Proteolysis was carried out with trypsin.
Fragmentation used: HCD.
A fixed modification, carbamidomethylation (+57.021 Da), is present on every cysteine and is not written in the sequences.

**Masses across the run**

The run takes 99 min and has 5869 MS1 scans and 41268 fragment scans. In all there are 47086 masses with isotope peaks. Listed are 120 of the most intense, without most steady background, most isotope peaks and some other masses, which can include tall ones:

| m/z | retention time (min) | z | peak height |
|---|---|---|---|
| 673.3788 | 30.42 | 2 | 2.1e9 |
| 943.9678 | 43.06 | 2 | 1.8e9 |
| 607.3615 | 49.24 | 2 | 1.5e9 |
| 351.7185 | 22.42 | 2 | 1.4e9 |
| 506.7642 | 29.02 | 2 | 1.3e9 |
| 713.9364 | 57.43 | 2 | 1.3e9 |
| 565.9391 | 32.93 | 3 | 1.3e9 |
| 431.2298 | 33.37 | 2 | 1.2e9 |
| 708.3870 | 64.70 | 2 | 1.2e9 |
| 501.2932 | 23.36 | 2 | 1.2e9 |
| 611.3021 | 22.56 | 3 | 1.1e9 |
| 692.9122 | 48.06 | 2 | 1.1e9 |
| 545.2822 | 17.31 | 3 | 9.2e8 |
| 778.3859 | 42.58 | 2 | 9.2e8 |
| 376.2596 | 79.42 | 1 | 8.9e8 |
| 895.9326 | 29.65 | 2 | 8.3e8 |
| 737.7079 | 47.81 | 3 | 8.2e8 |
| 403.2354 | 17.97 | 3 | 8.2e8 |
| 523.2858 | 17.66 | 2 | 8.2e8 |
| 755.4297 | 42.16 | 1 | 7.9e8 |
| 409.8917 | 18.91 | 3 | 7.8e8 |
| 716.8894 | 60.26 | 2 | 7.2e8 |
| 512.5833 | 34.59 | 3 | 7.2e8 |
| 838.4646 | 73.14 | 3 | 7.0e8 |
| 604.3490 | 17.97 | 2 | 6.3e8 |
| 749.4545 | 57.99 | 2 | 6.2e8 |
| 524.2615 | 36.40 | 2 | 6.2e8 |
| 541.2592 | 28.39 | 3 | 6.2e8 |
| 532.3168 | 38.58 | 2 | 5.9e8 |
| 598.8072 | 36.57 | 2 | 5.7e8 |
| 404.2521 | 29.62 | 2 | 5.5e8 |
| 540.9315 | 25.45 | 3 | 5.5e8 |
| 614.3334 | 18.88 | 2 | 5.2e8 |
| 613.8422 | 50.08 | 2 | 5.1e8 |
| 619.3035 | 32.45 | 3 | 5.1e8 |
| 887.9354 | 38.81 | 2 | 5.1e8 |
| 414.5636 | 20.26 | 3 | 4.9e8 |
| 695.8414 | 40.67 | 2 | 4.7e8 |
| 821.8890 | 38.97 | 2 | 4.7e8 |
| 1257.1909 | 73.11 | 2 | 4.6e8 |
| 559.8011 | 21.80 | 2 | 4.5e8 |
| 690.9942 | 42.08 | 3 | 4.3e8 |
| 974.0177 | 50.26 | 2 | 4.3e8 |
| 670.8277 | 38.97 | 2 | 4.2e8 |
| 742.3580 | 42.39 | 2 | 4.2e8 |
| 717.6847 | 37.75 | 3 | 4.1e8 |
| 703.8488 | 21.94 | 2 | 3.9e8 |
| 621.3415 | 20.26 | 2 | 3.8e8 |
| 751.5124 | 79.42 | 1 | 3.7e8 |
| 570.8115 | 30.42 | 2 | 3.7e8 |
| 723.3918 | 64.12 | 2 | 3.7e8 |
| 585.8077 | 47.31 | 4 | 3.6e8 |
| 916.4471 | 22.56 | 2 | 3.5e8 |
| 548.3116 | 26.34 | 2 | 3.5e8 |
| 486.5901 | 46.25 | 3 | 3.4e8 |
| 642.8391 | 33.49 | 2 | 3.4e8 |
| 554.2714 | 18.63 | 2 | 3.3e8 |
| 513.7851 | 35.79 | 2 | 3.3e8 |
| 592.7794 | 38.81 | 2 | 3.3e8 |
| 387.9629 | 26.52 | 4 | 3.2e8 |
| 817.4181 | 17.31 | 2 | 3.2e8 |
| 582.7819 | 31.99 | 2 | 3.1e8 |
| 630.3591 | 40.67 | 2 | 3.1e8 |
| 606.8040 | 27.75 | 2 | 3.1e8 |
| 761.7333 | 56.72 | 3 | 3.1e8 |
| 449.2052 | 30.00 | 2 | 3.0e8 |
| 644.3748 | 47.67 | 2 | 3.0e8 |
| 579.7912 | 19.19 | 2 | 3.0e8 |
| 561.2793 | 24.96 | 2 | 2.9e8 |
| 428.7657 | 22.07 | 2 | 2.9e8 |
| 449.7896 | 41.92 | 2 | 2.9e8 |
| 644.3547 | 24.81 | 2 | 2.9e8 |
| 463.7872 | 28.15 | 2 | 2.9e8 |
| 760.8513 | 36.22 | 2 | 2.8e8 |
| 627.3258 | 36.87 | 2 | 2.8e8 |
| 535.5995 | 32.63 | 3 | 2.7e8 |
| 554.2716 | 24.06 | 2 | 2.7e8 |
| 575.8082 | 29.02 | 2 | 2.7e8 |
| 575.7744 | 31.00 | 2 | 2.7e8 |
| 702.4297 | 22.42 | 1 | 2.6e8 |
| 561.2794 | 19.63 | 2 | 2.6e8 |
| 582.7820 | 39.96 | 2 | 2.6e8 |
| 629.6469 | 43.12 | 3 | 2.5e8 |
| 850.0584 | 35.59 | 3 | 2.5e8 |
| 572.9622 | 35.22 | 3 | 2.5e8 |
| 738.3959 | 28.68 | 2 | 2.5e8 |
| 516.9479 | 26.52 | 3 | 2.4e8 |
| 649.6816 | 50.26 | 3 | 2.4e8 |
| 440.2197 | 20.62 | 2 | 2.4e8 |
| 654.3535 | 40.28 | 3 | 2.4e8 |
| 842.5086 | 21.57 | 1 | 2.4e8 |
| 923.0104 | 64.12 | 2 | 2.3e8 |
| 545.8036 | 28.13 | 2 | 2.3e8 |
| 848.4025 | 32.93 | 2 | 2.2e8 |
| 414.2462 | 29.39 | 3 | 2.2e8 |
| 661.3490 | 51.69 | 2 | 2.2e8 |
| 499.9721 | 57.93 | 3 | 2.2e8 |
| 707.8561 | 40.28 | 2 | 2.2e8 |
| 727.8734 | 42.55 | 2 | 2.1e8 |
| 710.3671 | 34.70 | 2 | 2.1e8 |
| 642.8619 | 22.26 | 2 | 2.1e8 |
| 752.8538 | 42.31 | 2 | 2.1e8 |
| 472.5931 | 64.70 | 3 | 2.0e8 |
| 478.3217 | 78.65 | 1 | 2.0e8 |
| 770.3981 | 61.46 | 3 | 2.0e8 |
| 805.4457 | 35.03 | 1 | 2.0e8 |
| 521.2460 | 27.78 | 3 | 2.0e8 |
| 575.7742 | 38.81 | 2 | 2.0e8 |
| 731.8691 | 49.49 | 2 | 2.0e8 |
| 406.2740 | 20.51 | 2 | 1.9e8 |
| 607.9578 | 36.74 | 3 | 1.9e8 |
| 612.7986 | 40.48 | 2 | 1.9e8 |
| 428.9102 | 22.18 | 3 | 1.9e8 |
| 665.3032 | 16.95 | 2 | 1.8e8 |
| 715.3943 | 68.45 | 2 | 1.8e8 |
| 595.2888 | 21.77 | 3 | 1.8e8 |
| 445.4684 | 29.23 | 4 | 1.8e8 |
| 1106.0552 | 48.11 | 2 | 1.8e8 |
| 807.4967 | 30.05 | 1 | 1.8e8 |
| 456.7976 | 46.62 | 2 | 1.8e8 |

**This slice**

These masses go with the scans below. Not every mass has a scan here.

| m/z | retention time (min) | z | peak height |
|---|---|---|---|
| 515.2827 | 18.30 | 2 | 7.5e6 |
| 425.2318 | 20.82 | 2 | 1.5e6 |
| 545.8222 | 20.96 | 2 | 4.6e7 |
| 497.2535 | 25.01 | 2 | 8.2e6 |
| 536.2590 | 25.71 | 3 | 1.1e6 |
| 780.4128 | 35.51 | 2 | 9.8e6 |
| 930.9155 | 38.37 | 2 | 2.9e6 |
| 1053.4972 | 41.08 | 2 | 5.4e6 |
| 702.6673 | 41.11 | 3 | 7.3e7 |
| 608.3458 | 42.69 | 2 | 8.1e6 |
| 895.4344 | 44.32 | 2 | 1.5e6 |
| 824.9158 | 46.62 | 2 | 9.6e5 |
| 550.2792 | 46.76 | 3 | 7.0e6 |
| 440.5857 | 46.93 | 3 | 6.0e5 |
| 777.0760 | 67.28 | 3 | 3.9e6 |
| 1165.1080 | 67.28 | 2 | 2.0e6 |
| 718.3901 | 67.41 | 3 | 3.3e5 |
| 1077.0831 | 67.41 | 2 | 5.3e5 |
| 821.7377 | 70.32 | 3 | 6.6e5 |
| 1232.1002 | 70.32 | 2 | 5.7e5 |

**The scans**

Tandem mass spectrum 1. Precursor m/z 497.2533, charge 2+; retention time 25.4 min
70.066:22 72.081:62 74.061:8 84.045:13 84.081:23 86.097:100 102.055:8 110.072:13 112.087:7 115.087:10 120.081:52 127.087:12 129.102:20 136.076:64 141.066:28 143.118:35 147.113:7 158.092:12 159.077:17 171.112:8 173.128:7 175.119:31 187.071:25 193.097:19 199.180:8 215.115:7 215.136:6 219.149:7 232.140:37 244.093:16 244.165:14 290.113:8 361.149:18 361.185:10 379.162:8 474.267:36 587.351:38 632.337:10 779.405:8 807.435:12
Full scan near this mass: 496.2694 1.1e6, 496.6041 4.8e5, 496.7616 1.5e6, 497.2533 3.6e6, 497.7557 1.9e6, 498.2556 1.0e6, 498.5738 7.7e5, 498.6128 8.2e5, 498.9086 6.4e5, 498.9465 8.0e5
Fragment matches:
* 175.119 = y1 +R
* 232.140 = y2 +G
* 361.185 = y3 +E
* 474.267 = y4 +L
* 587.351 = y5 +I
* 807.435 = y7 +GY
* 187.071 = b2 +AD
* 244.093 = b3 +G
* 158.092 = y1-NH3
* 215.115 = y2-NH3
* 159.077 = a2
* 84.045 = Imm-E-H2O
* 86.097 = Imm-L/I
* 102.055 = Imm-E
* 112.087 = Imm-R-NH3
* 136.076 = Imm-Y
ID: ADGYILEGR
Match confidence: 99%

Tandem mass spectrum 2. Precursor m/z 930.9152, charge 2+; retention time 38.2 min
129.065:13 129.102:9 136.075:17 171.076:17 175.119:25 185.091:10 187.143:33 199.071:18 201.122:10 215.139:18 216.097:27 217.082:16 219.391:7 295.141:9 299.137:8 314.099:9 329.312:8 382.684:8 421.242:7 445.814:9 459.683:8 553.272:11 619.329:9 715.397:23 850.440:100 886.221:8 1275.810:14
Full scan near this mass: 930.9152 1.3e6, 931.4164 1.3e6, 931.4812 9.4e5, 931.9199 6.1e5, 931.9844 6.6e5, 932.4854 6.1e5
Fragment matches:
* 175.119 = y1 +R
* 553.272 = y5
* 850.440 = y8 +PSI
* 216.097 = b2 +TN
* 199.071 = b2-NH3
* 299.137 = b3-H2O
* 129.065 = int(GA)
* 185.091 = int(PS)
* 201.122 = int(SI)
* 217.082 = int(TD)
* 136.075 = Imm-Y
ID: TNTDESTFDPSIGAYSR
Match confidence: 90%

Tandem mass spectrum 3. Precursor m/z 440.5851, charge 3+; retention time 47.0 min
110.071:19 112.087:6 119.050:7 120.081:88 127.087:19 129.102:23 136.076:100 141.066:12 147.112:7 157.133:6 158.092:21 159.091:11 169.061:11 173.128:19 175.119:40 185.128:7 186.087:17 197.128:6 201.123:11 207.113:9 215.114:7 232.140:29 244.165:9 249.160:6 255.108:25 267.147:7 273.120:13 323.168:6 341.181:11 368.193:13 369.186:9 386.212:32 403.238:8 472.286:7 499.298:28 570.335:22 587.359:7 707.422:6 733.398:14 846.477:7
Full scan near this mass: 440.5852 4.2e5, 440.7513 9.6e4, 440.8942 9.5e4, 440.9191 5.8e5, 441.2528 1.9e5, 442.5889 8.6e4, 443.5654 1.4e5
Fragment matches:
* 175.119 = y1 +R
* 232.140 = y2 +G
* 707.422 = y6
* 186.087 = b2 +NA
* 215.114 = y2-NH3
* 169.061 = b2-NH3
* 158.092 = a2
* 255.108 = int(ANS-H2O)
* 273.120 = int(ANS)
* 112.087 = Imm-R-NH3
* 136.076 = Imm-Y
ID: NANSIIYALKGR
Match confidence: 30%
Other contenders: NANSILYALKGR [30%]

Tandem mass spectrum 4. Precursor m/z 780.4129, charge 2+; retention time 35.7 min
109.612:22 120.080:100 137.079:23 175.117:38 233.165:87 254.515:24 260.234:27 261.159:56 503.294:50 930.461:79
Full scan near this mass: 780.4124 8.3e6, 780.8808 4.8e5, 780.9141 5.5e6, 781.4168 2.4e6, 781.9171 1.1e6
Fragment matches:
* 175.117 = y1 +R
* 503.294 = y4 +SQL
* 930.461 = y8
* 261.159 = b2 +IF
* 233.165 = a2
* 120.080 = Imm-F
ID: IFLQQPNTDSQLR
Match confidence: 90%

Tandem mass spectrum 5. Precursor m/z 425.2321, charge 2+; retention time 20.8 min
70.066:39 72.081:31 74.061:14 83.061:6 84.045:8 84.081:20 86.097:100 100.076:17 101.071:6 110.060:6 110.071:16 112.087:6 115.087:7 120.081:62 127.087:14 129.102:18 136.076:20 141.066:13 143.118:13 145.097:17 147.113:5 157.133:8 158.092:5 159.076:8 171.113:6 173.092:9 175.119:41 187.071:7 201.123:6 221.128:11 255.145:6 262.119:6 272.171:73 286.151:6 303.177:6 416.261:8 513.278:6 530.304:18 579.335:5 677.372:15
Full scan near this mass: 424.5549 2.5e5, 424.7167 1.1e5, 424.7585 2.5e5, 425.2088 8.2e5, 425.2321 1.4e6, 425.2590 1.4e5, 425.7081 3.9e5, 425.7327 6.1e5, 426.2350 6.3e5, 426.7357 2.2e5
Fragment matches:
* 175.119 = y1 +R
* 303.177 = y2 +Q
* 416.261 = y3 +L
* 530.304 = y4 +N
* 677.372 = y5 +F
* 173.092 = b2 +AT
* 158.092 = y1-NH3
* 286.151 = y2-NH3
* 513.278 = y4-NH3
* 145.097 = a2
* 262.119 = int(FN)
* 74.061 = Imm-T
* 84.045 = Imm-Q-NH3
* 86.097 = Imm-L/I
* 101.071 = Imm-Q
* 112.087 = Imm-R-NH3
* 120.081 = Imm-F
ID: ATFNLQR
Match confidence: 99%

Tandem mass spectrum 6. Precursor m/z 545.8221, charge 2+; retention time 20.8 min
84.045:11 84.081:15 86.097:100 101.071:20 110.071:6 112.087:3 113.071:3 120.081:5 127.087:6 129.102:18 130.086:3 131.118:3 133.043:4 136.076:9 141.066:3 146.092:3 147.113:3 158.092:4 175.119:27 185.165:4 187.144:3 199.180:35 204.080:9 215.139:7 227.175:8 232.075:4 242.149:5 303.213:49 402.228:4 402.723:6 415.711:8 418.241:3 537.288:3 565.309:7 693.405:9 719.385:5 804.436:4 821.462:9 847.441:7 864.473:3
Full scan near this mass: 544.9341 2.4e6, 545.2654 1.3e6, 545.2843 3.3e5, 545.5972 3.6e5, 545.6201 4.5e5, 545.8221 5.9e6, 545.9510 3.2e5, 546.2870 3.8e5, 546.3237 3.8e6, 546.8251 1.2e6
Fragment matches:
* 175.119 = y1 +R
* 303.213 = y2 +K
* 418.241 = y3 +D
* 565.309 = y4 +F
* 693.405 = y5 +K
* 821.462 = y6 +Q
* 158.092 = y1-NH3
* 804.436 = y6-NH3
* 402.228 = y6-H2O++
* 402.723 = y6-NH3++
* 129.102 = a1
* 242.149 = int(LQ)
* 84.045 = Imm-Q-NH3
* 84.081 = Imm-K-NH3
* 86.097 = Imm-L/I
* 101.071 = Imm-Q
* 112.087 = Imm-R-NH3
* 120.081 = Imm-F
ID: (carb)-LLQKFDKR
Match confidence: 55%
Other contenders: LLQK(carb)FDKR [25%]

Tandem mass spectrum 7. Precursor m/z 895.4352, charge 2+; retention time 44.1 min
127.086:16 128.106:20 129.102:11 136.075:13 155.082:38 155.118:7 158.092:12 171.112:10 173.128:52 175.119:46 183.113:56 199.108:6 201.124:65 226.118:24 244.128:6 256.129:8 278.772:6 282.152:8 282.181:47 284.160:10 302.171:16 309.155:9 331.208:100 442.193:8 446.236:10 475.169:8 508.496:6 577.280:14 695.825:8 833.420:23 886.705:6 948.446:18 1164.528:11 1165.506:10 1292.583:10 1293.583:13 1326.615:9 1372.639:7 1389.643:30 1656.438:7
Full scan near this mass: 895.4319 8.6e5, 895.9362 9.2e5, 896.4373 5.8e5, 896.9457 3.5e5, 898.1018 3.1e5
Fragment matches: -
ID: no reliable match

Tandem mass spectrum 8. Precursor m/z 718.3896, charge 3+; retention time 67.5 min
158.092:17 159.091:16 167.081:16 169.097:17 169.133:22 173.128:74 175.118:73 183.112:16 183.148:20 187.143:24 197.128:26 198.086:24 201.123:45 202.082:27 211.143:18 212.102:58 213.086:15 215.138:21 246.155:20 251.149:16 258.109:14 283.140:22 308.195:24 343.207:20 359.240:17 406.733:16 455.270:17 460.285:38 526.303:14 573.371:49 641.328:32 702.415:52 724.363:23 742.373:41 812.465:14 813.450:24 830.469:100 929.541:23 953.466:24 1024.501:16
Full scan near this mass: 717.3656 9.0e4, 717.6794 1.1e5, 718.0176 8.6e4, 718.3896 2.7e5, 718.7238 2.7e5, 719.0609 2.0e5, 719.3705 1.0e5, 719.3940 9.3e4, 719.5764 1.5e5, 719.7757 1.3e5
Fragment matches:
* 175.118 = y1 +R
* 246.155 = y2 +A
* 359.240 = y3 +I
* 460.285 = y4 +T
* 573.371 = y5 +L
* 702.415 = y6 +E
* 830.469 = y7 +Q
* 929.541 = y8 +V
* 201.123 = b2 +SL
* 158.092 = y1-NH3
* 812.465 = y7-H2O
* 813.450 = y7-NH3
* 406.733 = y7-H2O++
* 183.112 = b2-H2O
* 173.128 = a2
* 183.148 = int(LP-CO)
* 187.143 = int(LT-CO)
* 197.128 = int(LT-H2O)
* 211.143 = int(LP)
* 212.102 = int(PN)
* 215.138 = int(LT)
* 258.109 = int(QE)
* 283.140 = int(PNA)
* 308.195 = int(LPP)
* 526.303 = int(PPLFA)
* 641.328 = int(PPLFAD)
ID: SLPPLFADTPNAVQELTIAR
Match confidence: 90%

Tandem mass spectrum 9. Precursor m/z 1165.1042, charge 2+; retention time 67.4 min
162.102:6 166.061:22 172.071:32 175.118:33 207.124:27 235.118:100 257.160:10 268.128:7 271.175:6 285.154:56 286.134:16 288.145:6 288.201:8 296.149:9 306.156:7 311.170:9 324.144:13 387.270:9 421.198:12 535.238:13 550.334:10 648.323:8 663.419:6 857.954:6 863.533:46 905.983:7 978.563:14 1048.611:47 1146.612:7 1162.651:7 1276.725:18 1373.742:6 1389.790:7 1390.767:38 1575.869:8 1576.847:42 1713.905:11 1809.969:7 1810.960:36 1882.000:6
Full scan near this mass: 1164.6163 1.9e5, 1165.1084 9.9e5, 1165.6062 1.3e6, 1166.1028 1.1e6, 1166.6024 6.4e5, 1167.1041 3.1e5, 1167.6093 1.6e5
Fragment matches:
* 175.118 = y1 +R
* 288.201 = y2 +I
* 387.270 = y3 +V
* 550.334 = y4 +Y
* 663.419 = y5 +L
* 863.533 = y7 +SL
* 1048.611 = y9 +AN
* 1162.651 = y10 +N
* 1276.725 = y11 +N
* 1390.767 = y12 +N
* 1576.847 = y13 +W
* 1713.905 = y14 +H
* 1810.960 = y15 +P
* 905.983 = y15++
* 1882.000 = y16 +A
* 172.071 = b2 +NG
* 285.154 = b3 +I
* 271.175 = y2-NH3
* 1373.742 = y12-NH3
* 268.128 = b3-NH3
* 257.160 = a3
* 207.124 = int(PH-CO)
* 235.118 = int(PH)
* 296.149 = int(HW-CO)
* 306.156 = int(APH)
* 324.144 = int(HW)
* 421.198 = int(PHW)
* 535.238 = int(PHWN)
ID: NGIYAPHWNNNANSLLYVIR
Match confidence: 90%

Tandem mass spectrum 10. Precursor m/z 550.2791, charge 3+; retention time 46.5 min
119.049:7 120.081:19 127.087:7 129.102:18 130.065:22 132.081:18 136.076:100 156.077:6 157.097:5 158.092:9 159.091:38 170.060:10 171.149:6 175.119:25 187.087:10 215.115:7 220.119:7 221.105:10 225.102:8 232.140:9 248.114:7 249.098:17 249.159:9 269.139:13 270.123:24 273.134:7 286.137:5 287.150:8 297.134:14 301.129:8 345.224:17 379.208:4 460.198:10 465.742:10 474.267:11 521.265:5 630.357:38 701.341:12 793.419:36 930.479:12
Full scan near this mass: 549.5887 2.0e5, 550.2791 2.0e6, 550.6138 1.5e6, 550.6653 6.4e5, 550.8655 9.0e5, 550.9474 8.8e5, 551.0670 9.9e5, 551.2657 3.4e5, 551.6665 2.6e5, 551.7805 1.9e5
Fragment matches:
* 175.119 = y1 +R
* 232.140 = y2 +G
* 345.224 = y3 +I
* 474.267 = y4 +E
* 630.357 = y6 +GV
* 793.419 = y7 +Y
* 930.479 = y8 +H
* 465.742 = y8++
* 158.092 = y1-NH3
* 215.115 = y2-NH3
* 297.134 = b2-H2O
* 460.198 = b3-H2O
* 701.341 = b5-H2O
* 287.150 = a2
* 129.102 = int(GV-CO)
* 157.097 = int(GV)
* 273.134 = int(HY-CO)
* 286.137 = int(GVE)
* 301.129 = int(HY)
* 379.208 = int(LQH)
* 136.076 = Imm-Y
* 159.091 = Imm-W
ID: QWYLQHYGVEIGR
Match confidence: 99%

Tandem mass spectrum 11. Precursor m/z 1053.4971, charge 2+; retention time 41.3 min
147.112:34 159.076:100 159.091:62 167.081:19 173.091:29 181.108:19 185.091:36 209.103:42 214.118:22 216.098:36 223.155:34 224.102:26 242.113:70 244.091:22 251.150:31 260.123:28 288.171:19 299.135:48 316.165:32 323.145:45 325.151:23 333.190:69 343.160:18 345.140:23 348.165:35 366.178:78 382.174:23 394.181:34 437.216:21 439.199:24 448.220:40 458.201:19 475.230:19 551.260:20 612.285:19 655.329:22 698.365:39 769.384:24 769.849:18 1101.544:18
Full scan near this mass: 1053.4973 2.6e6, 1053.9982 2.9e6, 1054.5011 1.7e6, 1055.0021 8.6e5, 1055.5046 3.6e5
Fragment matches:
* 147.112 = y1 +K
* 333.190 = y2 +W
* 448.220 = y3 +D
* 698.365 = y5 +HI
* 1101.544 = y9
* 159.076 = b2 +SA
* 260.123 = b3 +T
* 316.165 = y2-NH3
* 242.113 = b3-H2O
* 299.135 = b4-H2O
* 173.091 = int(AT)
* 181.108 = int(AH-CO)
* 209.103 = int(AH)
* 216.098 = int(TN)
* 223.155 = int(HI-CO)
* 244.091 = int(NE)
* 251.150 = int(HI)
* 323.145 = int(NAH)
* 345.140 = int(TNE)
* 366.178 = int(HID)
* 394.181 = int(ANAH)
* 159.091 = Imm-W
ID: SATGTTNETAAFANAHIDWK
Match confidence: 90%

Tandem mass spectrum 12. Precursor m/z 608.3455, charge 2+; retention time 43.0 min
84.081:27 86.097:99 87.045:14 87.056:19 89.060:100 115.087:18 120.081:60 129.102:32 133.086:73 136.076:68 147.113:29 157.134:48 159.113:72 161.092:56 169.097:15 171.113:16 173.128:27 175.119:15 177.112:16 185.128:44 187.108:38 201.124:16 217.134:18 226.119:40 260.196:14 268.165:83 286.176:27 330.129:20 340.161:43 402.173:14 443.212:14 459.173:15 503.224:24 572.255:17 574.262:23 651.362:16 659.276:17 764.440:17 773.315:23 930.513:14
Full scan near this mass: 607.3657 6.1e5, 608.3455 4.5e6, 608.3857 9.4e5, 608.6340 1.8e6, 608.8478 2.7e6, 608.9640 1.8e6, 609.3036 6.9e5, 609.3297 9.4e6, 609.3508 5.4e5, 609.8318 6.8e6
Fragment matches:
* 147.113 = y1 +K
* 260.196 = y2 +I
* 930.513 = y8
* 187.108 = b2 +VS
* 286.176 = b3 +V
* 129.102 = y1-H2O
* 169.097 = b2-H2O
* 268.165 = b3-H2O
* 159.113 = a2
* 330.129 = int(DDV)
* 443.212 = int(DDVL)
* 459.173 = int(VEDD)
* 84.081 = Imm-K-NH3
* 86.097 = Imm-L/I
ID: VSVEDDVLVIK
Match confidence: 90%

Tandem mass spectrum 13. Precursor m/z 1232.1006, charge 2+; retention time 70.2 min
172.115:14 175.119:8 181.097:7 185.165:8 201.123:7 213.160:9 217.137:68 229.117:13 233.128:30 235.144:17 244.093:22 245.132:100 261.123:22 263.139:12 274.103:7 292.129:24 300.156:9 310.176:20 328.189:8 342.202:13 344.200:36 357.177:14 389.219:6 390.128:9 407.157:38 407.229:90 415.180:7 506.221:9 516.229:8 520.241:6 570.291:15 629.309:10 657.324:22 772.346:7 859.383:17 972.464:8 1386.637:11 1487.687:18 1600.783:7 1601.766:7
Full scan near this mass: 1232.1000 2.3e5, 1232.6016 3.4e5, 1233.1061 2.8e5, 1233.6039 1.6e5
Fragment matches:
* 310.176 = y2 +YK
* 407.229 = y3 +P
* 570.291 = y4 +Y
* 657.324 = y5 +S
* 772.346 = y6 +D
* 859.383 = y7 +S
* 972.464 = y8 +L
* 1386.637 = y12
* 1487.687 = y13 +T
* 1600.783 = y14 +L
* 245.132 = b2 +ML
* 344.200 = b3 +V
* 389.219 = y3-H2O
* 217.137 = a2
* 185.165 = int(LV-CO)
* 201.123 = int(LS)
* 213.160 = int(LV)
* 229.117 = int(DL)
* 233.128 = int(YP-CO)
* 235.144 = int(VY-CO)
* 244.093 = int(QD)
* 261.123 = int(YP)
* 263.139 = int(VY)
* 274.103 = int(TGD)
* 292.129 = int(YQ)
* 342.202 = int(DLL)
* 357.177 = int(QDL)
* 407.157 = int(YQD)
* 415.180 = int(GDEL)
* 506.221 = int(VYQD)
* 520.241 = int(YQDL)
ID: MLVYQDLLTGDELLSDSYPYK
Match confidence: 99%

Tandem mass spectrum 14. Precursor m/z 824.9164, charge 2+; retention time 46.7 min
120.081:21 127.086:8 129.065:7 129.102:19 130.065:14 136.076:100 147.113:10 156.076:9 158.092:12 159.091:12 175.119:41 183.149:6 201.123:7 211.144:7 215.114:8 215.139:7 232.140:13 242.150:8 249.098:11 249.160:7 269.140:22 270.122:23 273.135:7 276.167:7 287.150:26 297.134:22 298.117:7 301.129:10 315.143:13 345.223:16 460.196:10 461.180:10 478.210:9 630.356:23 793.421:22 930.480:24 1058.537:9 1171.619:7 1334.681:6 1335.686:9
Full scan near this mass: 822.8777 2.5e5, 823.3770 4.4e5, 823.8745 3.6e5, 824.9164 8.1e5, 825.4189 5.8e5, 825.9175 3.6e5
Same neutral mass as scan 10, in a different charge state and at about the same time. Recurring here: that scan's y1, y2, y3, y6, y7 and y8.
Fragment matches:
* 175.119 = y1 +R
* 232.140 = y2 +G
* 345.223 = y3 +I
* 630.356 = y6 +GVE
* 793.421 = y7 +Y
* 930.480 = y8 +H
* 1058.537 = y9 +Q
* 1171.619 = y10 +L
* 1334.681 = y11 +Y
* 315.143 = b2 +QW
* 478.210 = b3 +Y
* 158.092 = y1-NH3
* 215.114 = y2-NH3
* 297.134 = b2-H2O
* 298.117 = b2-NH3
* 460.196 = b3-H2O
* 461.180 = b3-NH3
* 287.150 = a2
* 242.150 = int(LQ)
* 273.135 = int(HY-CO)
* 301.129 = int(HY)
* 136.076 = Imm-Y
* 159.091 = Imm-W
* 1335.686 = y11 isotope
ID: QWYLQHYGVEIGR
Match confidence: 99%

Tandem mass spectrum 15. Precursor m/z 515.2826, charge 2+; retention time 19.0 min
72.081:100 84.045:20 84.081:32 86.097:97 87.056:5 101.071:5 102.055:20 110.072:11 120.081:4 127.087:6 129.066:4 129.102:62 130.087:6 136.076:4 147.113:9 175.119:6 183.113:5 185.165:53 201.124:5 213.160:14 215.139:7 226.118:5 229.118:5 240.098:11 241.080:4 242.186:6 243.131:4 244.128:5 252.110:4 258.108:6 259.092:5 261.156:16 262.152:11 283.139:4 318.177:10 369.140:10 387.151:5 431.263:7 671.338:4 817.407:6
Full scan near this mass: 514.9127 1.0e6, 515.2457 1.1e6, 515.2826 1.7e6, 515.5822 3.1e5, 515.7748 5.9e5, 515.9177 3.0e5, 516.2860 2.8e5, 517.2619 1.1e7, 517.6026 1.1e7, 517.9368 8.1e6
Fragment matches:
* 147.113 = y1 +K
* 261.156 = y2 +N
* 318.177 = y3 +G
* 431.263 = y4 +L
* 817.407 = y7 +EQE
* 213.160 = b2 +VL
* 129.102 = y1-H2O
* 130.087 = y1-NH3
* 244.128 = y2-NH3
* 671.338 = y6-NH3
* 185.165 = a2
* 240.098 = int(EQ-H2O)
* 258.108 = int(EQ)
* 369.140 = int(EQE-H2O)
* 387.151 = int(EQE)
* 72.081 = Imm-V
* 84.045 = Imm-E-H2O
* 84.081 = Imm-K-NH3
* 86.097 = Imm-L/I
* 87.056 = Imm-N
* 101.071 = Imm-Q
* 102.055 = Imm-E
ID: VLEQELGNK
Match confidence: 99%

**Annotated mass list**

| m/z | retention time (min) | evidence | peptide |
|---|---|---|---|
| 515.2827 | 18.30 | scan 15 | VLEQELGNK |
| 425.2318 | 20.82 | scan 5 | ATFNLQR |
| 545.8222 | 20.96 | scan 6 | (carb)-LLQKFDKR (uncertain) |
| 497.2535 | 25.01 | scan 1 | ADGYILEGR |
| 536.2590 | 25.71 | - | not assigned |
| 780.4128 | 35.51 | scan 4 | IFLQQPNTDSQLR |
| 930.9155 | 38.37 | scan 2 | TNTDESTFDPSIGAYSR |
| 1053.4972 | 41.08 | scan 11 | SATGTTNETAAFANAHIDWK |
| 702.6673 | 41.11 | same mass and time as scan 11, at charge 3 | SATGTTNETAAFANAHIDWK |
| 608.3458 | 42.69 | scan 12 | VSVEDDVLVIK |
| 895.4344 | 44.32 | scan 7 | not assigned |
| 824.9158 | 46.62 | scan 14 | QWYLQHYGVEIGR |
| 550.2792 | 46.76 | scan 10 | QWYLQHYGVEIGR |
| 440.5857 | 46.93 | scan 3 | NANSIIYALKGR (only a guess) |
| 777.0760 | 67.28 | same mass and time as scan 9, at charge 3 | NGIYAPHWNNNANSLLYVIR |
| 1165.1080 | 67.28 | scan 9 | NGIYAPHWNNNANSLLYVIR |
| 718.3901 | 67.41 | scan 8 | SLPPLFADTPNAVQELTIAR |
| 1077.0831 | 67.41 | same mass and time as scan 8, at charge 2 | SLPPLFADTPNAVQELTIAR |
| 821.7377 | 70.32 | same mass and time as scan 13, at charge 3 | MLVYQDLLTGDELLSDSYPYK |
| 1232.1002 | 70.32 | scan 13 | MLVYQDLLTGDELLSDSYPYK |